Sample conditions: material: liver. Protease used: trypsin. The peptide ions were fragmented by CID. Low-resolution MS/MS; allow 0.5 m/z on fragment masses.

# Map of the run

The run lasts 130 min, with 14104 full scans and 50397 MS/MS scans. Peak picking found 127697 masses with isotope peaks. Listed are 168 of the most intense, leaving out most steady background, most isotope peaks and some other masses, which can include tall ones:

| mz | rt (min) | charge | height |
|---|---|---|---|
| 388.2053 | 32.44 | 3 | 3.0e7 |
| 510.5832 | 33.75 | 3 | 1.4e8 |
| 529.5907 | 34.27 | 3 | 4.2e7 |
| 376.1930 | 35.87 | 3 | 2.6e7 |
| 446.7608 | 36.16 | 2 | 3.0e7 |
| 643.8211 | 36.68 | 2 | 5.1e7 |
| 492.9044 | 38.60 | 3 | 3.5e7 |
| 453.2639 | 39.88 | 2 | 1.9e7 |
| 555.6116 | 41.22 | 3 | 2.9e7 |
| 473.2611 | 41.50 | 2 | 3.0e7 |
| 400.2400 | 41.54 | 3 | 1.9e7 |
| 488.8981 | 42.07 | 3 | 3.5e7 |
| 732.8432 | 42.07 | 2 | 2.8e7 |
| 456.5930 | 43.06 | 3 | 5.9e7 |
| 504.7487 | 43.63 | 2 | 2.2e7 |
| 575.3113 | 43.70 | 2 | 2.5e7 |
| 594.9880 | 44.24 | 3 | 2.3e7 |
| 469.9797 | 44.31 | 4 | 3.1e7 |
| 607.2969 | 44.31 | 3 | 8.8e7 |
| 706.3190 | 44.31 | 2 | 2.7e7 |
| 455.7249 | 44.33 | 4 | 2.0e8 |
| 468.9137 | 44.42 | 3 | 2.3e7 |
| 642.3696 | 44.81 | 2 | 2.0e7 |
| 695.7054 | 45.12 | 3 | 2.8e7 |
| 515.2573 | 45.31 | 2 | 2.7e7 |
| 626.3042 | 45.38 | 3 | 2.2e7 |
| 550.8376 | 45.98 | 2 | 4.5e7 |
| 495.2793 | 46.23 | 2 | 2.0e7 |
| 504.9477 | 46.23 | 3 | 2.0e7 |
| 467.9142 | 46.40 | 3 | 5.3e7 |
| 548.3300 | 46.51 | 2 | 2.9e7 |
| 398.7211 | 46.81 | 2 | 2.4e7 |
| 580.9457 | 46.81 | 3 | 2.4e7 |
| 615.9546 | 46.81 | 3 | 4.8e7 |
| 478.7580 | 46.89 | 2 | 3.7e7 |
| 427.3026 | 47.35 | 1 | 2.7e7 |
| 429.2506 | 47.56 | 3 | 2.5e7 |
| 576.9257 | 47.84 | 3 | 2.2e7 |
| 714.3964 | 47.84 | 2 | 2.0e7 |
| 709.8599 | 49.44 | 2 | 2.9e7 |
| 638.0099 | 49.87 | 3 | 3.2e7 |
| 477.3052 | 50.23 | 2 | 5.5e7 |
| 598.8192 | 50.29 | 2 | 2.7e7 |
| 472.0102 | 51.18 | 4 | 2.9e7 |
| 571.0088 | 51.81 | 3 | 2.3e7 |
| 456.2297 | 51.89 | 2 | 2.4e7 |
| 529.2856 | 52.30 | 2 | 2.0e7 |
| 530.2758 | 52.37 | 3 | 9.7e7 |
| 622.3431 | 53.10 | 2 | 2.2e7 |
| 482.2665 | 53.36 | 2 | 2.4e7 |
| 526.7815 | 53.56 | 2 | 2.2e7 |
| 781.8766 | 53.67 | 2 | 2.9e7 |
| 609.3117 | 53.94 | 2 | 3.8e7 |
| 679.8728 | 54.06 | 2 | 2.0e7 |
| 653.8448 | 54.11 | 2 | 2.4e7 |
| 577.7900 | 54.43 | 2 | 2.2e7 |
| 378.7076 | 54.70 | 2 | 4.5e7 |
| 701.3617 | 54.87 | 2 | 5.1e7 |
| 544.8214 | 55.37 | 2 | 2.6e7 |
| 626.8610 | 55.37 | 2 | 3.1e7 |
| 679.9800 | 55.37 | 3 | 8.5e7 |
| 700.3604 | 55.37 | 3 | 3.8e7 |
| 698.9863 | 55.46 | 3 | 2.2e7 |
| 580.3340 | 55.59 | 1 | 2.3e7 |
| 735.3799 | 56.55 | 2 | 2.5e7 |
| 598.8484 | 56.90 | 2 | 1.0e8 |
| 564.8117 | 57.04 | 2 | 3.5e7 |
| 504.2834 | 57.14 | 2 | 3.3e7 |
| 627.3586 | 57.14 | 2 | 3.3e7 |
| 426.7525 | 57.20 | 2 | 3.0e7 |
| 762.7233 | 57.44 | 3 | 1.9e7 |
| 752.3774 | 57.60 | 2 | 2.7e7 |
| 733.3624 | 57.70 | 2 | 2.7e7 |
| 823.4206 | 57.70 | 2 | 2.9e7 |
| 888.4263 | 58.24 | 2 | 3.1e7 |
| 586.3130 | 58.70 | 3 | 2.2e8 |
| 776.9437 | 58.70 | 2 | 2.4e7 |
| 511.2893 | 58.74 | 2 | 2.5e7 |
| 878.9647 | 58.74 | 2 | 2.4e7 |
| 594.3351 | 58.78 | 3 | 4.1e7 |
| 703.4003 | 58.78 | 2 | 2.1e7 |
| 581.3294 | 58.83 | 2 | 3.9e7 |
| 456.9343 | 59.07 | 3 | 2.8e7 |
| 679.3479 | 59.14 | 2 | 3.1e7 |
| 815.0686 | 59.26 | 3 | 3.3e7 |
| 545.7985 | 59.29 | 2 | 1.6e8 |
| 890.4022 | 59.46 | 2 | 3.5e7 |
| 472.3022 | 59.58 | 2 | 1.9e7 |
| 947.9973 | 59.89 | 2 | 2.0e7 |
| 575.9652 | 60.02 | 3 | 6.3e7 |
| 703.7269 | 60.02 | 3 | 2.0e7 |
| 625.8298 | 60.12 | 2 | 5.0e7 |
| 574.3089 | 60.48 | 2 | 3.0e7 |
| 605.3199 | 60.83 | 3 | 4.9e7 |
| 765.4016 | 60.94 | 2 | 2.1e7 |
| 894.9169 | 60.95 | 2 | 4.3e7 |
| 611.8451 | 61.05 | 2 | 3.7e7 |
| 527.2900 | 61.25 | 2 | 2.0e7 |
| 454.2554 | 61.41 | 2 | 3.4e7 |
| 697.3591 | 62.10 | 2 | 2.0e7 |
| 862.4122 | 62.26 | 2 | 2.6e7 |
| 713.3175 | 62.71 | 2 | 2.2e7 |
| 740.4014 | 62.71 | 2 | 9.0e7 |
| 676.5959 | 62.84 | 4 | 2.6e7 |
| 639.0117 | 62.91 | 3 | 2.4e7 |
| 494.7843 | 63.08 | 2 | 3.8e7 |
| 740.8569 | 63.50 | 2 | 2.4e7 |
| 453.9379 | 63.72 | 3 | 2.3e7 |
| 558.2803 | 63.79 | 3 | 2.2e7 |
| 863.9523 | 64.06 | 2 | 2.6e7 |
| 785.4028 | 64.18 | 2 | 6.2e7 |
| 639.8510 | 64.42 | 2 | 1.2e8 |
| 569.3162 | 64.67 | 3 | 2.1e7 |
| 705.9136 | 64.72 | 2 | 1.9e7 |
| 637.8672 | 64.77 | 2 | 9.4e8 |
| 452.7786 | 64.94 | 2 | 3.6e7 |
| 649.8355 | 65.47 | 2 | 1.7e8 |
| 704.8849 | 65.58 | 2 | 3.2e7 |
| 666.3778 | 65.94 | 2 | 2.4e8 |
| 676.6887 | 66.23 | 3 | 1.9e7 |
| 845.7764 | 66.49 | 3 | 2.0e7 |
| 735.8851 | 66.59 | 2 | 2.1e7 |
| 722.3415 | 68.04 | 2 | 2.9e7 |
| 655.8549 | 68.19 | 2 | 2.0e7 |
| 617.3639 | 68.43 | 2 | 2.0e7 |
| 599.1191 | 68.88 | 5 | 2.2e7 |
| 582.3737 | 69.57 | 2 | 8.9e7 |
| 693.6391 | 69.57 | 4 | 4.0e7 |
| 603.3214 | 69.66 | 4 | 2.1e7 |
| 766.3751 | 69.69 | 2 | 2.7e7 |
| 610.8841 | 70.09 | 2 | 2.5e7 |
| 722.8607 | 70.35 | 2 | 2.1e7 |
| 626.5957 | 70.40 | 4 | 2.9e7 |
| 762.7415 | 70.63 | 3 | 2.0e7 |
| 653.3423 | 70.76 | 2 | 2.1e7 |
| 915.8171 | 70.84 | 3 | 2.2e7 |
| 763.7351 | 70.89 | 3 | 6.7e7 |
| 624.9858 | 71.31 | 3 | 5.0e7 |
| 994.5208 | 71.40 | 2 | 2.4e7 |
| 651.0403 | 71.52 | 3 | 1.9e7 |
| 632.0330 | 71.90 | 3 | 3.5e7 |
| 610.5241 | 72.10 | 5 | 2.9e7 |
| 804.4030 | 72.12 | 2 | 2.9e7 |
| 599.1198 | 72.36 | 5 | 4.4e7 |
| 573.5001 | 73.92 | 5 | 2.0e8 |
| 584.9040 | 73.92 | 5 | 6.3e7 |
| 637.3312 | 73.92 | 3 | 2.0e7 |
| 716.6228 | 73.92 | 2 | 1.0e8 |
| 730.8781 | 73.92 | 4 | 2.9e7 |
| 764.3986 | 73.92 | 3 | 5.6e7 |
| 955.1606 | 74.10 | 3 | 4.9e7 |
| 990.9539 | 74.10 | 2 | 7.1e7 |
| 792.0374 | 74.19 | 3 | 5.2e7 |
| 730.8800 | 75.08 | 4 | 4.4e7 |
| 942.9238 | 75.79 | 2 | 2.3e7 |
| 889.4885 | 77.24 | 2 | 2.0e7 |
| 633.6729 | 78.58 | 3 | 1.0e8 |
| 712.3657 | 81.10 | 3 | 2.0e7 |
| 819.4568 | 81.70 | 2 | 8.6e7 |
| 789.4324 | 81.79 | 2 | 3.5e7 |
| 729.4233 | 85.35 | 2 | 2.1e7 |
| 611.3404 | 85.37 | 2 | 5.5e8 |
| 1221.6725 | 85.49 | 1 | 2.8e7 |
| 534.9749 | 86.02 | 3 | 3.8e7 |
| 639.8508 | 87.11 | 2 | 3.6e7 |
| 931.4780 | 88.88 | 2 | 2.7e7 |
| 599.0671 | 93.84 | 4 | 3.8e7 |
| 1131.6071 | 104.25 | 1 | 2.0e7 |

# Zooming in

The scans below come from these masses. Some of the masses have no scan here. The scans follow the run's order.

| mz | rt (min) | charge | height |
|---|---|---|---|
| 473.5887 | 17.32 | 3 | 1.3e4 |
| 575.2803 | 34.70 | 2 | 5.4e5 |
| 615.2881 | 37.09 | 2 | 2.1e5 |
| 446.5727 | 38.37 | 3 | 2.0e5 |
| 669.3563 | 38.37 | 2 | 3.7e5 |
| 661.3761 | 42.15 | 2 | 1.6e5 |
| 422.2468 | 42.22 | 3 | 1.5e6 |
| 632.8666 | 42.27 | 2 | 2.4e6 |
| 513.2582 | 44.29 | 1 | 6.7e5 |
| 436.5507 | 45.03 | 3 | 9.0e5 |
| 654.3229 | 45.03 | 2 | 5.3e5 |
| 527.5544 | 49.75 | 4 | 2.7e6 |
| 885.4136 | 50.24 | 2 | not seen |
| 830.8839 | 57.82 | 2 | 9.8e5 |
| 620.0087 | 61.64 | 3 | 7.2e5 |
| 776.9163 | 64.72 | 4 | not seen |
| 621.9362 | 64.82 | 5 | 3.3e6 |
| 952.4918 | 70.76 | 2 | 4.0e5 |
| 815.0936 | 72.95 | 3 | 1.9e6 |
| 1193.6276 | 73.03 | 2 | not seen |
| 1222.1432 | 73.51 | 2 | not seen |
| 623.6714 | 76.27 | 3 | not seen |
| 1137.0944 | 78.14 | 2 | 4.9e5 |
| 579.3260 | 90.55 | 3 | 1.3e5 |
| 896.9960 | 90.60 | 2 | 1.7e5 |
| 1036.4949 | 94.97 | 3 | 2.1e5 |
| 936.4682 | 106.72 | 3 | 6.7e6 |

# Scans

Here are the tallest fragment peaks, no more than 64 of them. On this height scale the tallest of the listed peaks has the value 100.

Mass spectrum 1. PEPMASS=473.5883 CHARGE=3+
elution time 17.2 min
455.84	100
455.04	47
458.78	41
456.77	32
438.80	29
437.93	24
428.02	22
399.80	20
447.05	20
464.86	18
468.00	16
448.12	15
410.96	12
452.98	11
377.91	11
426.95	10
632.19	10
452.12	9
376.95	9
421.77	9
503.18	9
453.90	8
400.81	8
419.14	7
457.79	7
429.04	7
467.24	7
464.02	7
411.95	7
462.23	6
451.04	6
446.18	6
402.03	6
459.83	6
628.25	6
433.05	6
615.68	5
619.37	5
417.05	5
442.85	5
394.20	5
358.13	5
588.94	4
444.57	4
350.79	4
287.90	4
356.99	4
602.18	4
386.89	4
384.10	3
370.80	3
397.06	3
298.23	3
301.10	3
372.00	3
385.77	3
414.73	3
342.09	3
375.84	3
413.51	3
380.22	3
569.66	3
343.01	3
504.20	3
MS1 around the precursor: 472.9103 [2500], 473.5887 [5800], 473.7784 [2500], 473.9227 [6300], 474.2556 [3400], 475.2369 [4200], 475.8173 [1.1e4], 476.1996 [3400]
Peaks accounted for: {"503.18": "y4", "632.19": "y5", "464.86": "y8^2+", "619.37": "b4", "458.78": "b7^2+", "504.20": "y4 isotope"}
Top candidate: [Carbamidomethyl]-YNRKPAETNLR
Match probability: 0.45
Not ruled out: YNRK[Carbamidomethyl]PAETNLR - 0.25

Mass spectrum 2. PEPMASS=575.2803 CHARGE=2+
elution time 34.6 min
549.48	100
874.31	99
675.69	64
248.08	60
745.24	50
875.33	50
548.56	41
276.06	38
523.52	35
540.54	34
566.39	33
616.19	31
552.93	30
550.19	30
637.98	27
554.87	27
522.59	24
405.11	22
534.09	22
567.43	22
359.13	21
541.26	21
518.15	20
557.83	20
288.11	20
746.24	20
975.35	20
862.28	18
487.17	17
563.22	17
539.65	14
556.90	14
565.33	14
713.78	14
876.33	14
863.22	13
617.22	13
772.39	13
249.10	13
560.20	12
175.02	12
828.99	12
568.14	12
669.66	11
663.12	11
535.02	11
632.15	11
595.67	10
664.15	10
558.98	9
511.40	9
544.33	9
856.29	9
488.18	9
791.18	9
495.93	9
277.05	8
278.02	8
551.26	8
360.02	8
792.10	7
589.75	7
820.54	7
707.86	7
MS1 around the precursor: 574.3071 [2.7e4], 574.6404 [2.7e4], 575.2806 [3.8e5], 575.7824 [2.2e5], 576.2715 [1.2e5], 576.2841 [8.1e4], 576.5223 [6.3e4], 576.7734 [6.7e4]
Peaks accounted for: {"175.02": "y1", "288.11": "y2", "359.13": "y3", "487.17": "y4", "616.19": "y5", "745.24": "y6", "874.31": "y7", "276.06": "b2", "405.11": "b3", "534.09": "b4", "663.12": "b5", "791.18": "b6", "862.28": "b7", "975.35": "b8", "856.29": "y7-H2O", "248.08": "a2", "566.39": "prec-H2O^2+", "617.22": "y5 isotope", "746.24": "y6 isotope", "875.33": "y7 isotope"}
Top candidate: [Carbamidomethyl]-AFEEEQALR
Match probability: 0.65

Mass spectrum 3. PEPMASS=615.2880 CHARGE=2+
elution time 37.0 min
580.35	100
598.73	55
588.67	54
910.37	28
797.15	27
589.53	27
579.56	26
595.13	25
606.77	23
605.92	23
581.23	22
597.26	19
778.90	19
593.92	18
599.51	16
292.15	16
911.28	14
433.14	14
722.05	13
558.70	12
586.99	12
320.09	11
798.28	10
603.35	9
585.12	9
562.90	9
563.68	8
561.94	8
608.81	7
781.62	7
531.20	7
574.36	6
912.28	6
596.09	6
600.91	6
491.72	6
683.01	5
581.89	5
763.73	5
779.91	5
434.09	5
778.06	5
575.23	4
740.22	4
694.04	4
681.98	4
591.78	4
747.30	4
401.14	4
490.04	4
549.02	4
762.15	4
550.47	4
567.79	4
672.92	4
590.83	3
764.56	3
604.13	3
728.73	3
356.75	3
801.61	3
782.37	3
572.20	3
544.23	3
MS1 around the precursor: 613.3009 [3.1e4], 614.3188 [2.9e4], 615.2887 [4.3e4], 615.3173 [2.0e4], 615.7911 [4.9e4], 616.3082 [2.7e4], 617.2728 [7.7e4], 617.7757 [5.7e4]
Peaks accounted for: {"740.22": "y6", "797.15": "y7", "910.37": "y8", "320.09": "b2", "433.14": "b3", "292.15": "a2", "434.09": "b3 isotope", "798.28": "y7 isotope", "911.28": "y8 isotope"}
Top candidate: [Carbamidomethyl]-VYIGGEDYEK
Match probability: 0.40

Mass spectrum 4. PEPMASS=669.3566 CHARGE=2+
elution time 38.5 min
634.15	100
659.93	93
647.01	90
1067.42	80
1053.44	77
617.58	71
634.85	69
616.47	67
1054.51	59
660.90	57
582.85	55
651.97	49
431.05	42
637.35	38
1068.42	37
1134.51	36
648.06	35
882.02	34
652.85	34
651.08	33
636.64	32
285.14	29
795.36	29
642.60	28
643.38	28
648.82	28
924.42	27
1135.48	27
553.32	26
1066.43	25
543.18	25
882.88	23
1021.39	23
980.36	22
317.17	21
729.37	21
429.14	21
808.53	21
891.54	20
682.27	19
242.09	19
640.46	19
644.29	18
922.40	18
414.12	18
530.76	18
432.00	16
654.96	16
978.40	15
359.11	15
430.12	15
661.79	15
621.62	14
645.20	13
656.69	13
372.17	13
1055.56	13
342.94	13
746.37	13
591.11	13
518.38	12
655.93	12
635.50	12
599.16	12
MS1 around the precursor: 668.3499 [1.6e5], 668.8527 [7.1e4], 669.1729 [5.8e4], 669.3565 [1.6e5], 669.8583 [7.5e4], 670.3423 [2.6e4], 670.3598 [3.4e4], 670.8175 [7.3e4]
Peaks accounted for: {"317.17": "y3", "553.32": "y5", "682.27": "y6", "795.36": "y7", "924.42": "y8", "1053.44": "y9", "285.14": "b2", "414.12": "b3", "543.18": "b4", "922.40": "b7", "1021.39": "b8", "1134.51": "b9", "659.93": "prec-H2O^2+", "1054.51": "y9 isotope", "1135.48": "b9 isotope"}
Top candidate: [Carbamidomethyl]-VQEEIEHVIGK
Match probability: 0.85

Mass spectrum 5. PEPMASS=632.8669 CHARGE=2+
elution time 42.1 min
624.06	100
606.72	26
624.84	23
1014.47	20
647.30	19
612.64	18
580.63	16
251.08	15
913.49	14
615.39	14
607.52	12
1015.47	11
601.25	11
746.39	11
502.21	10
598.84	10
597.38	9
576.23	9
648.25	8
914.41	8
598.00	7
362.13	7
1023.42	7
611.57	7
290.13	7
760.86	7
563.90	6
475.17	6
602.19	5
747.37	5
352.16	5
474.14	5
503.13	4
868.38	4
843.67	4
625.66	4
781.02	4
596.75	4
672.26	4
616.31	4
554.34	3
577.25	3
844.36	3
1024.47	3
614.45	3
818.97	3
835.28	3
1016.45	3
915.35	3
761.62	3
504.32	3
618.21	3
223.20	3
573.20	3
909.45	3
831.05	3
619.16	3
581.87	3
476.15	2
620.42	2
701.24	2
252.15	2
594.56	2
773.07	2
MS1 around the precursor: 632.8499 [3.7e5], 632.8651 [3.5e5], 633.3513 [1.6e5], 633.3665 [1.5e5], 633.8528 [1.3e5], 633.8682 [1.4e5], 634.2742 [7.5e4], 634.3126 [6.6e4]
Peaks accounted for: {"913.49": "y9", "1014.47": "y10", "251.08": "b2", "352.16": "b3", "223.20": "a2", "624.06": "prec-H2O^2+", "914.41": "y9 isotope", "1015.47": "y10 isotope"}
Top candidate: HLTPVTLELGGK
Match probability: 0.90

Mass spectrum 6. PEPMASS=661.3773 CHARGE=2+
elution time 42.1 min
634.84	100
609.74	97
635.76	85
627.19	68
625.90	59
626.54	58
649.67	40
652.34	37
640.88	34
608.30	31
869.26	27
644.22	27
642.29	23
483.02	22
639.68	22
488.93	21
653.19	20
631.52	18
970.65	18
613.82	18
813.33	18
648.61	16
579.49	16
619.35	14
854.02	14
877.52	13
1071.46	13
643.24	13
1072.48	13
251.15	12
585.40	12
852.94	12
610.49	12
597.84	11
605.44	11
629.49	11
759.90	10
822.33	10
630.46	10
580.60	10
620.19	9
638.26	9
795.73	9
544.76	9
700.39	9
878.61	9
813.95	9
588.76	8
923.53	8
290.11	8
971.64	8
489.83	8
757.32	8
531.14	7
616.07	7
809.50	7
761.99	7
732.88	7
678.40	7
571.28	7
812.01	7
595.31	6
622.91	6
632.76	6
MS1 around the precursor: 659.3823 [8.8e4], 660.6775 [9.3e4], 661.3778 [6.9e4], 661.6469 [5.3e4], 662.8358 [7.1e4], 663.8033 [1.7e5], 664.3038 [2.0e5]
Peaks accounted for: {"970.65": "y9", "1071.46": "y10", "251.15": "b2", "757.32": "y7-NH3", "652.34": "prec-H2O^2+", "971.64": "y9 isotope"}
Top candidate: HLTPVTLE[Carbamidomethyl]LGGK
Match probability: 0.35

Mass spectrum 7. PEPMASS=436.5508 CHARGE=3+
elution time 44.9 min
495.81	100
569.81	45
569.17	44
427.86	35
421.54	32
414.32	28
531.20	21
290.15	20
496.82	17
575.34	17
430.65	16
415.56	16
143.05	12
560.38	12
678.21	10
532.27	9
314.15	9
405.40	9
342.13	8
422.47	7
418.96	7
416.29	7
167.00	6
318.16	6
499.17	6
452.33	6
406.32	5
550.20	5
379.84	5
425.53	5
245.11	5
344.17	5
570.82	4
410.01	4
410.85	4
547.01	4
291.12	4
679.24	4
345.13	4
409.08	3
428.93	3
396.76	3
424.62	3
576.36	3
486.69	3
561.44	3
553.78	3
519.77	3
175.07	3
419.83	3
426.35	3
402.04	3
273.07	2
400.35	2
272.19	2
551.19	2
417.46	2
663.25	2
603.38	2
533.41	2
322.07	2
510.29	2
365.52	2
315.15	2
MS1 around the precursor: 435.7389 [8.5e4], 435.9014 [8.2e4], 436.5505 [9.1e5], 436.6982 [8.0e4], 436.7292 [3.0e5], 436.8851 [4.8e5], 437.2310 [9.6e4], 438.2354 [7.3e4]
Peaks accounted for: {"175.07": "y1", "550.20": "y4", "495.81": "y8^2+", "569.17": "y9^2+", "318.16": "b2", "405.40": "b3", "560.38": "y9-H2O^2+", "143.05": "a1", "290.15": "a2", "430.65": "prec-H2O^3+", "551.19": "y4 isotope"}
Top candidate: [Carbamidomethyl]-IFSSEHDIFR
Match probability: 0.85

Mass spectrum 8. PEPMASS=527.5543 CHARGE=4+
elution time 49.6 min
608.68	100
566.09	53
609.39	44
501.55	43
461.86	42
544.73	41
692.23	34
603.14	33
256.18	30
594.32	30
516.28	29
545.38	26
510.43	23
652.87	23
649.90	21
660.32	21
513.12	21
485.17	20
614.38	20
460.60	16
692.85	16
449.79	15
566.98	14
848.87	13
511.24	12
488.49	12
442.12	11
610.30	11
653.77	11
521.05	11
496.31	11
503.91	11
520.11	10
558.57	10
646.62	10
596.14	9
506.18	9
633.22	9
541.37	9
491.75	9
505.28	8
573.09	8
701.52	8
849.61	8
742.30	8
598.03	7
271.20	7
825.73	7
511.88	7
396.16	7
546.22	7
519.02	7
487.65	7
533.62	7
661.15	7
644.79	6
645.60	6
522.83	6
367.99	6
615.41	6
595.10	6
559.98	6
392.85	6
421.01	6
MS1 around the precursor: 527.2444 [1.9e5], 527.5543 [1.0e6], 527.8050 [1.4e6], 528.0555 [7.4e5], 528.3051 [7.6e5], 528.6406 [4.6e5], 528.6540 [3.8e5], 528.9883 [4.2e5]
Peaks accounted for: {"541.37": "y4", "271.20": "y4^2+", "488.49": "y8^2+", "544.73": "y9^2+", "594.32": "y10^2+", "848.87": "y14^2+", "566.09": "y14^3+", "608.68": "y15^3+", "646.62": "y16^3+", "510.43": "b8^2+", "501.55": "b8-H2O^2+", "256.18": "a2"}
Top candidate: [Carbamidomethyl]-IIKPC[Carbamidomethyl]NHVLSLSFPIRR
Match probability: 0.40
Not ruled out: IIKPC[Carbamidomethyl]NH[Carbamidomethyl]VLSLSFPIRR - 0.20; IIK[Carbamidomethyl]PC[Carbamidomethyl]NHVLSLSFPIRR - 0.10

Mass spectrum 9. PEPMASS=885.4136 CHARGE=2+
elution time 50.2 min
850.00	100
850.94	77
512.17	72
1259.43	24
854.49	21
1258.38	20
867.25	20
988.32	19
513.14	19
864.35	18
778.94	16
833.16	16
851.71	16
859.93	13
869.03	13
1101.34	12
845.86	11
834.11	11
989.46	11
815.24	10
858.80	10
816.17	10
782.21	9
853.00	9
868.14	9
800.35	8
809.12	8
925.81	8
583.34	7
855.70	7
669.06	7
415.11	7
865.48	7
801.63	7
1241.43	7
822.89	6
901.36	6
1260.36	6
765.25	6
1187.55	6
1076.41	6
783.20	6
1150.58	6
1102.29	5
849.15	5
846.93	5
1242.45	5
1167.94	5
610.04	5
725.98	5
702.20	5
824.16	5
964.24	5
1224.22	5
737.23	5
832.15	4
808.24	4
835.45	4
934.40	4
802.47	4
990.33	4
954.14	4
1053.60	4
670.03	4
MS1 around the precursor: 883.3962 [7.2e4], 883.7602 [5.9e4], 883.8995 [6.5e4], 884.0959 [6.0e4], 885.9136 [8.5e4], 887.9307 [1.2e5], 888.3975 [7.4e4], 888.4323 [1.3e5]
Peaks accounted for: {"415.11": "y4", "512.17": "y5", "800.35": "y8", "901.36": "y9", "988.32": "y10", "1101.34": "y11", "669.06": "b5", "782.21": "b6", "1258.38": "b11", "765.25": "b6-NH3", "1241.43": "b11-NH3", "513.14": "y5 isotope", "670.03": "b5 isotope", "989.46": "y10 isotope", "1102.29": "y11 isotope", "1242.45": "b11-NH3 isotope"}
Top candidate: NYDYILSTGC[Carbamidomethyl]APPGKN
Match probability: 0.90

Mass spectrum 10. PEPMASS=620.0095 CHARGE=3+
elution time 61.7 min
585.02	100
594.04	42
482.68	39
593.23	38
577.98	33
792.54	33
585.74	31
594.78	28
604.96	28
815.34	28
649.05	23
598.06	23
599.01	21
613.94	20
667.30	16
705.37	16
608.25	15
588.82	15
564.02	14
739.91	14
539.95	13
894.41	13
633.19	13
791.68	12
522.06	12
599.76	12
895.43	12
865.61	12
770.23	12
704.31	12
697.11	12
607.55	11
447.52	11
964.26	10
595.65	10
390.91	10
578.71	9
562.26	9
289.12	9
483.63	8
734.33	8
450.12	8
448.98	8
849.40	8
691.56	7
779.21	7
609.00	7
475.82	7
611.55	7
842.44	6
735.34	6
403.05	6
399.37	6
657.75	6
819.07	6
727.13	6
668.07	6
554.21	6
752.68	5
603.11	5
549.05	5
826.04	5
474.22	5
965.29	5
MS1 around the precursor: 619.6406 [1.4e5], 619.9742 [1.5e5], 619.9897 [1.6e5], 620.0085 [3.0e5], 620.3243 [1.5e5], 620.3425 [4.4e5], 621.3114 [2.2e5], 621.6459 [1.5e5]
Peaks accounted for: {"289.12": "y2", "448.98": "y3", "562.26": "y4", "633.19": "y5", "704.31": "y6", "964.26": "y8", "482.68": "y8^2+", "539.95": "y9^2+", "554.21": "b4", "667.30": "b5", "390.91": "b6^2+", "894.41": "b7", "577.98": "b9^2+", "649.05": "b11^2+", "705.37": "b12^2+", "842.44": "b14^2+", "965.29": "y8 isotope"}
Top candidate: [Carbamidomethyl]-RQLVLLNPYAALC[Carbamidomethyl]NR
Match probability: 0.70

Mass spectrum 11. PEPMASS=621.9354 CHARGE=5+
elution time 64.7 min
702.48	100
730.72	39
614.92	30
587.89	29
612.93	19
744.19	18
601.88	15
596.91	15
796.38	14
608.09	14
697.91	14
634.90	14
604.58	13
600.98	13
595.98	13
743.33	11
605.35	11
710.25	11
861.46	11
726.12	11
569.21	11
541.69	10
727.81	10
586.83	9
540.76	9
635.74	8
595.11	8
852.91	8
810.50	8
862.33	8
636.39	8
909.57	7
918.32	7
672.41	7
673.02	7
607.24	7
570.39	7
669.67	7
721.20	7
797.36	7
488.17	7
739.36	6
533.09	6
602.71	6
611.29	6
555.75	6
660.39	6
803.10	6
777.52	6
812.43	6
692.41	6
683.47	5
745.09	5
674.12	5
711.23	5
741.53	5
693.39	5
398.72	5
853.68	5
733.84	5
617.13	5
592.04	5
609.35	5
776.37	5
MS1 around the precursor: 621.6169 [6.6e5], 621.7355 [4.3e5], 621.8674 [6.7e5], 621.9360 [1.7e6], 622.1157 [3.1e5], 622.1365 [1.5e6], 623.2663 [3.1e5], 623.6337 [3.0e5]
Peaks accounted for: {"569.21": "y5", "739.36": "y7", "796.38": "y8", "909.57": "y9", "692.41": "y14^2+", "777.52": "y16^2+", "861.46": "b14^2+", "797.36": "y8 isotope"}
Top candidate: WLLQHTEYRPQVAVIC[Carbamidomethyl]GSGLGGLTAHLK selected as M+1
Match probability: 0.90

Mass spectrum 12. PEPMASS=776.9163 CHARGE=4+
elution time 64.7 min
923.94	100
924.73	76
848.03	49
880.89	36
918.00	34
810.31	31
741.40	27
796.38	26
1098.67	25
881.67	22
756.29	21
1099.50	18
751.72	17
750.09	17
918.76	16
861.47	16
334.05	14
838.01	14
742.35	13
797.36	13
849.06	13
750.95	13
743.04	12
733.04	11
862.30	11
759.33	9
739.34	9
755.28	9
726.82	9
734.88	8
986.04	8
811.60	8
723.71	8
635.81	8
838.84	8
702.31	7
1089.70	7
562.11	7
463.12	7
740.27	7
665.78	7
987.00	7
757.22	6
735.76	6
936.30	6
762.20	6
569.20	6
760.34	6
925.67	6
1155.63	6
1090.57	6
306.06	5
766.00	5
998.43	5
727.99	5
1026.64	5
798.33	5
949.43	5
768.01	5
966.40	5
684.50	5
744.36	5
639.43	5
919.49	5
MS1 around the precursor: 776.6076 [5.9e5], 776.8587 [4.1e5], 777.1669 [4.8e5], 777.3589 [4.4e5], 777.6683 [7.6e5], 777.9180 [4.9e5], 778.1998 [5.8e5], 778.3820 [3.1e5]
Peaks accounted for: {"569.20": "y5", "739.34": "y7", "796.38": "y8", "635.81": "y13^2+", "861.47": "b14^2+", "918.00": "b15^2+", "1026.64": "b17^2+", "1098.67": "b19^2+", "797.36": "y8 isotope"}
Top candidate: WLLQHTEYRPQVAVIC[Carbamidomethyl]GSGLGGLTAHLK
Match probability: 0.99

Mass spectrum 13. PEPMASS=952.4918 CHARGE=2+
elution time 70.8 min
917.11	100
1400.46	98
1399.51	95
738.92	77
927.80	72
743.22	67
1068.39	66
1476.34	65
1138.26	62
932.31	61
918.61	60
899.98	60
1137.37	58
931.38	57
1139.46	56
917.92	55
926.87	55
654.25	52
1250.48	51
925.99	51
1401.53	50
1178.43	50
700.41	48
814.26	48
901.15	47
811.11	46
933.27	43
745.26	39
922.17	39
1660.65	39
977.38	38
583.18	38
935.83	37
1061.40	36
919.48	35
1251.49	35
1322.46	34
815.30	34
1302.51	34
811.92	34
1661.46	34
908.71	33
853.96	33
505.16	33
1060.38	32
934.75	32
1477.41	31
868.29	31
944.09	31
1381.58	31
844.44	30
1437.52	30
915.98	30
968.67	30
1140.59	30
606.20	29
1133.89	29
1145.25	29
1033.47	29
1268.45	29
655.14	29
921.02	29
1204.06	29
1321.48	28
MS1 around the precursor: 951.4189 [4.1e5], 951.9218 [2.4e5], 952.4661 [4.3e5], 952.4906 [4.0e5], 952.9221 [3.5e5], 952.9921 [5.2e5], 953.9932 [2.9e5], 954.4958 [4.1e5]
Peaks accounted for: {"505.16": "y4", "606.20": "y5", "743.22": "y6", "814.26": "y7", "977.38": "y8", "1137.37": "y9", "1250.48": "y10", "1321.48": "y11", "583.18": "b5", "654.25": "b6", "1399.51": "b12", "1660.65": "b14", "1381.58": "b12-H2O", "655.14": "b6 isotope", "1251.49": "y10 isotope", "1400.46": "b12 isotope", "1661.46": "b14 isotope"}
Top candidate: [Carbamidomethyl]-LILADALC[Carbamidomethyl]YAHTFNPK
Match probability: 0.70

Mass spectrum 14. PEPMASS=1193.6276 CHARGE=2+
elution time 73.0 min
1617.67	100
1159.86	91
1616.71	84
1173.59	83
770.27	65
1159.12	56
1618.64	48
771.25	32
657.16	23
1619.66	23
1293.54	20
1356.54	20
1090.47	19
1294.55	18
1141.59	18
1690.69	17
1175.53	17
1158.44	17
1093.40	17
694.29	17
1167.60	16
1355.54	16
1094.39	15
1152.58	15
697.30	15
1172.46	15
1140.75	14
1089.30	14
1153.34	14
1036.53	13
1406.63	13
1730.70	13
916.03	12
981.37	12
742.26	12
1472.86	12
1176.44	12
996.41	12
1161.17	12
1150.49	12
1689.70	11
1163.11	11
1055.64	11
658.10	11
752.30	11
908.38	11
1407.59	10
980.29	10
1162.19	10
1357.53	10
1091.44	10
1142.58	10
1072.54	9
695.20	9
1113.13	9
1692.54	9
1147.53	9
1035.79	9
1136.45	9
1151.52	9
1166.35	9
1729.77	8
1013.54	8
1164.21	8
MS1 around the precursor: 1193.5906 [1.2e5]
Peaks accounted for: {"697.30": "y6", "1089.30": "y10", "1293.54": "y12", "1406.63": "y13", "1616.71": "y15", "1729.77": "y16", "657.16": "b6", "770.27": "b7", "980.29": "b9", "1150.49": "b11", "1689.70": "b16", "752.30": "b7-H2O", "742.26": "a7", "1093.40": "b10 or y20^2+", "658.10": "b6 isotope", "771.25": "b7 isotope", "1151.52": "b11 isotope", "1294.55": "y12 isotope", "1407.59": "y13 isotope", "1617.67": "y15 isotope"}
Top candidate: LSDGHFIPILGFGTYAPQEVPK
Match probability: 0.90

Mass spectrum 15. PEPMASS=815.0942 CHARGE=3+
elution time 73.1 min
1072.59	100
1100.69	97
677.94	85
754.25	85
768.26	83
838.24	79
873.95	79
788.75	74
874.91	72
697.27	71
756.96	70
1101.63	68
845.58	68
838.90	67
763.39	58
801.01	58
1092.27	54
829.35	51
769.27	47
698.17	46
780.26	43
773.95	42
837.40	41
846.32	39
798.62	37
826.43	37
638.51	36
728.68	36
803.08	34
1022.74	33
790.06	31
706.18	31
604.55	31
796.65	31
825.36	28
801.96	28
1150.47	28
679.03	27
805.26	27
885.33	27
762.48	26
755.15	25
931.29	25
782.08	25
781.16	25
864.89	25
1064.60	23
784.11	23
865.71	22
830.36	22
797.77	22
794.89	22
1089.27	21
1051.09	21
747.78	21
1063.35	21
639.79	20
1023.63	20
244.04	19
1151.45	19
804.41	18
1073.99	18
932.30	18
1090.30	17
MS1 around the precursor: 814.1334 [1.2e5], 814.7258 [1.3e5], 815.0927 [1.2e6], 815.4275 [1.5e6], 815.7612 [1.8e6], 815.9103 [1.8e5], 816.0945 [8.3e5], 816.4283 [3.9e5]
Peaks accounted for: {"244.04": "y2", "697.27": "y6", "768.26": "y7", "931.29": "y8", "1150.47": "b10", "604.55": "b11^2+", "677.94": "b12^2+", "706.18": "b13^2+", "756.96": "b14^2+", "838.24": "b15^2+", "873.95": "b16^2+", "1051.09": "b19^2+", "1100.69": "b20^2+", "769.27": "y7 isotope", "932.30": "y8 isotope", "1151.45": "b10 isotope"}
Top candidate: [Carbamidomethyl]-LSDGHFIPILGFGTYAPQEVPK
Match probability: 0.35
Not ruled out: LSDGH[Carbamidomethyl]FIPILGFGTYAPQEVPK - 0.25

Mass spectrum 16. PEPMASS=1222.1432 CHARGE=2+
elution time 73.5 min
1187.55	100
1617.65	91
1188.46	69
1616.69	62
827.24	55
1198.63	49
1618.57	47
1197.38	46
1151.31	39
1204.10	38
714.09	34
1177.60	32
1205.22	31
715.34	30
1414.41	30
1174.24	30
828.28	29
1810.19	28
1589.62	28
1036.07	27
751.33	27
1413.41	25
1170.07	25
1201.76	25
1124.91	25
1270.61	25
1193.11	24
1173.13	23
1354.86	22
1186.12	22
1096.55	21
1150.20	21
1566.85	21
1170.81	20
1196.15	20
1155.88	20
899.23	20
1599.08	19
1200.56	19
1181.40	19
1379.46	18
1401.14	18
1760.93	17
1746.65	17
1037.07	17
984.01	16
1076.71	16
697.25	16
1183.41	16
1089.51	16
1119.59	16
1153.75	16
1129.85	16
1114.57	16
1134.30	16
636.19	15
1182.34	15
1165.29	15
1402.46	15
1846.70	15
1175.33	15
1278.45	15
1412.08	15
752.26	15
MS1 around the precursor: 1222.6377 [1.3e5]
Peaks accounted for: none made
Top candidate: no peptide assigned

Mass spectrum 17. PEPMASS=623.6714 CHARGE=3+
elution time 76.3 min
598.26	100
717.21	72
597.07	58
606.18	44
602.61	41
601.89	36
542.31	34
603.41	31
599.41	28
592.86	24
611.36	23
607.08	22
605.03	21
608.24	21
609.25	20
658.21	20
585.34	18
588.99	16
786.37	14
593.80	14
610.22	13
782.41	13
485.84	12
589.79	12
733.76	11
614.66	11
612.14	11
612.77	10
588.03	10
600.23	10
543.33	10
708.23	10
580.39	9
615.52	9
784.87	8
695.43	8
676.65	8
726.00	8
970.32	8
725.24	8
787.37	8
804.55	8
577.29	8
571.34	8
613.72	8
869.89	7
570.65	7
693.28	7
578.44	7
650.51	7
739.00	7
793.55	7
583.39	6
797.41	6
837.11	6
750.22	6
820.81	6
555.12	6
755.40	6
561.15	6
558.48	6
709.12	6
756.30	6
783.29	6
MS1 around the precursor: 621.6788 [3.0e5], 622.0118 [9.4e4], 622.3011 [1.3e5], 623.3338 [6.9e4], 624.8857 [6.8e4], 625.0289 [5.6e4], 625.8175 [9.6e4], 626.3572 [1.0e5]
Peaks accounted for: none made
Top candidate: unknown

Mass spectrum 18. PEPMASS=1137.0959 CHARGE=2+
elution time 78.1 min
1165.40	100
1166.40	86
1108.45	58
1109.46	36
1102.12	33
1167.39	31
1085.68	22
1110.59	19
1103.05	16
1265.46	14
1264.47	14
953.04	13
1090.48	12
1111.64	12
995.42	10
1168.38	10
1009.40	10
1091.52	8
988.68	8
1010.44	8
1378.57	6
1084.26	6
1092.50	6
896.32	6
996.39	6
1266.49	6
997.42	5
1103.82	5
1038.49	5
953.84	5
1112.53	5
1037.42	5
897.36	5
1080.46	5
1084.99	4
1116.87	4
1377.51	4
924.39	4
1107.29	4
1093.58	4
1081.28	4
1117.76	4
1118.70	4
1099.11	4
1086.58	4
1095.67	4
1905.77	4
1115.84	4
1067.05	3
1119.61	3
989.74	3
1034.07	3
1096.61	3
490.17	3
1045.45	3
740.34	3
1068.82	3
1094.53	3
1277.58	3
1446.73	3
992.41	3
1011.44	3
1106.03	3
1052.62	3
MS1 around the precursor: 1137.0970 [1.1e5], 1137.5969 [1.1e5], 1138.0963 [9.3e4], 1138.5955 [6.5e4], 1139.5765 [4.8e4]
Peaks accounted for: {"490.17": "y3", "1165.40": "y10", "1264.47": "y11", "1377.51": "y12", "953.04": "y17^2+", "896.32": "b9", "1009.40": "b10", "1108.45": "b11", "992.41": "b10-NH3", "1090.48": "b11-H2O", "1010.44": "b10 isotope", "1091.52": "b11-H2O isotope", "1109.46": "b11 isotope", "1166.40": "y10 isotope"}
Top candidate: IALAPDDSLLVPAGTSYVWER
Match probability: 0.99

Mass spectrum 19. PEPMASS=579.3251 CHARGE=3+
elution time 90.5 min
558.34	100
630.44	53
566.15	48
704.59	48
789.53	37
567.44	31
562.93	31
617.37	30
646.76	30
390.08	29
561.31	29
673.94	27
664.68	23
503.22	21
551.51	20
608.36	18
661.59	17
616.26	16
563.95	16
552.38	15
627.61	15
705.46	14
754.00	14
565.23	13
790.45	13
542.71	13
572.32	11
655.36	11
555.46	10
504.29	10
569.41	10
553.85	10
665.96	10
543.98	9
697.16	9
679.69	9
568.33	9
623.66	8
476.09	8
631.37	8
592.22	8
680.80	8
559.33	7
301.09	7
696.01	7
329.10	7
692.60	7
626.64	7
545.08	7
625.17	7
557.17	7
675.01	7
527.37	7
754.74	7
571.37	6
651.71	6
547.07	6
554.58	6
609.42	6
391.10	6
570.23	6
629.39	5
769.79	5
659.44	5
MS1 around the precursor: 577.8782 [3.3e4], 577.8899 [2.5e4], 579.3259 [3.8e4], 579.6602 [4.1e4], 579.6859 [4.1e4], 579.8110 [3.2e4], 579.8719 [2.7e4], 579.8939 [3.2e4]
Peaks accounted for: {"390.08": "y3", "503.22": "y4", "616.26": "y5", "704.59": "y12^2+", "754.00": "y13^2+", "789.53": "y14^2+", "329.10": "b4", "476.09": "b5", "617.37": "b12^2+", "673.94": "b13^2+", "391.10": "y3 isotope"}
Top candidate: GTAVFPFLSSILLDQK
Match probability: 0.90

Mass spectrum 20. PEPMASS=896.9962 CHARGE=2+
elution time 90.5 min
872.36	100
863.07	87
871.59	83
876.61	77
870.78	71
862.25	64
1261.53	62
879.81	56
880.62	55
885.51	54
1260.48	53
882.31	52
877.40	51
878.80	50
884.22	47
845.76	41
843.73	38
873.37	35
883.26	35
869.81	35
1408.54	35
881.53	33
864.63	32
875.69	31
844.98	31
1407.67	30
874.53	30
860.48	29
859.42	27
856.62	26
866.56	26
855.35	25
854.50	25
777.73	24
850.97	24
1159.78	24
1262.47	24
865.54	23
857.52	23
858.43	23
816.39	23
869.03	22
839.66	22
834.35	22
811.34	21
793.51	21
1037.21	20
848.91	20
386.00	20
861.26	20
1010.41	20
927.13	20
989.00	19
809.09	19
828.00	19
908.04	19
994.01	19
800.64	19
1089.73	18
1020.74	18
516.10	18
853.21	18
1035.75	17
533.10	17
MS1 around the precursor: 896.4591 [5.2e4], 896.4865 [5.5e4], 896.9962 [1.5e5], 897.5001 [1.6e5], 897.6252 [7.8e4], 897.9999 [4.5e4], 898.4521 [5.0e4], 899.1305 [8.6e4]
Peaks accounted for: none made
Top candidate: unidentified

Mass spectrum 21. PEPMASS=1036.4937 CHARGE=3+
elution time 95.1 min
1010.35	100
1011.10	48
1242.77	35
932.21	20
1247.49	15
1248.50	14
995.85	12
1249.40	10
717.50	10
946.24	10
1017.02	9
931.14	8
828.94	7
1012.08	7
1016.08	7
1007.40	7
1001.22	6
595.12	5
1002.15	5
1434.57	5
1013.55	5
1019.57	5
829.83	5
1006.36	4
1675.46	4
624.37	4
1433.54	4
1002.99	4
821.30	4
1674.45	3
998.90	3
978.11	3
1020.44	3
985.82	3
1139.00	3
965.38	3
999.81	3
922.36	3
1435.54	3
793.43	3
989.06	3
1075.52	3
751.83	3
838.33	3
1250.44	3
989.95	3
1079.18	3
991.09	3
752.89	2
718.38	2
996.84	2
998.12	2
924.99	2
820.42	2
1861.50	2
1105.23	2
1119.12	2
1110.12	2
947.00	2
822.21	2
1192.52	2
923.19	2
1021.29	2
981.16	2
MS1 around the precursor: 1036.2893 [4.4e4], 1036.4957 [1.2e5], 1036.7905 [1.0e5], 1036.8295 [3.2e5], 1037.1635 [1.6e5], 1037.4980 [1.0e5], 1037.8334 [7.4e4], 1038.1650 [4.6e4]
Peaks accounted for: {"1247.49": "y11", "624.37": "y11^2+", "717.50": "y12^2+", "998.12": "y17^2+", "931.14": "b15^2+", "1248.50": "y11 isotope"}
Top candidate: YFAETMEQLQNFTAWPDDVLISTYPK
Match probability: 0.90

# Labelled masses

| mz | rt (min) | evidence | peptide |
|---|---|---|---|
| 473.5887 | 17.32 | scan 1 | [Carbamidomethyl]-YNRKPAETNLR (only a guess) |
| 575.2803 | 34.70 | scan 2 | [Carbamidomethyl]-AFEEEQALR (uncertain) |
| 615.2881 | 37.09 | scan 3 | [Carbamidomethyl]-VYIGGEDYEK (only a guess) |
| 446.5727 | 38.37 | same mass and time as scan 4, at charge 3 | [Carbamidomethyl]-VQEEIEHVIGK |
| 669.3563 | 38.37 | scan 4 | [Carbamidomethyl]-VQEEIEHVIGK |
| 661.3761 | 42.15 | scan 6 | HLTPVTLE[Carbamidomethyl]LGGK (only a guess) |
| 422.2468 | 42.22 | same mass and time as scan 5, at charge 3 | HLTPVTLELGGK |
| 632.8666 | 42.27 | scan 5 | HLTPVTLELGGK |
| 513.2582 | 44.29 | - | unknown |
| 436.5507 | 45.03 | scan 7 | [Carbamidomethyl]-IFSSEHDIFR |
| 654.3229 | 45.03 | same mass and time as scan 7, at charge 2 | [Carbamidomethyl]-IFSSEHDIFR |
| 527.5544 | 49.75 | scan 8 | [Carbamidomethyl]-IIKPC[Carbamidomethyl]NHVLSLSFPIRR (only a guess) |
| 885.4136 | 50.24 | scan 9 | NYDYILSTGC[Carbamidomethyl]APPGKN |
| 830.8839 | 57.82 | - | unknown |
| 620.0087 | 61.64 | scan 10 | [Carbamidomethyl]-RQLVLLNPYAALC[Carbamidomethyl]NR (uncertain) |
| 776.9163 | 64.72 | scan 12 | WLLQHTEYRPQVAVIC[Carbamidomethyl]GSGLGGLTAHLK |
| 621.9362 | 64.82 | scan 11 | WLLQHTEYRPQVAVIC[Carbamidomethyl]GSGLGGLTAHLK selected as M+1 |
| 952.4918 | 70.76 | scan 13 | [Carbamidomethyl]-LILADALC[Carbamidomethyl]YAHTFNPK (uncertain) |
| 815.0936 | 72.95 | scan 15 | [Carbamidomethyl]-LSDGHFIPILGFGTYAPQEVPK (only a guess) |
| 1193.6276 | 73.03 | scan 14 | LSDGHFIPILGFGTYAPQEVPK |
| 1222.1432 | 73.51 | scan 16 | unknown |
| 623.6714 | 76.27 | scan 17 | unknown |
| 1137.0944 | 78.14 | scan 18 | IALAPDDSLLVPAGTSYVWER |
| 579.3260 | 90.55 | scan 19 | GTAVFPFLSSILLDQK |
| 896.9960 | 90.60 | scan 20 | unknown |
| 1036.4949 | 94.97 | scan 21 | YFAETMEQLQNFTAWPDDVLISTYPK |
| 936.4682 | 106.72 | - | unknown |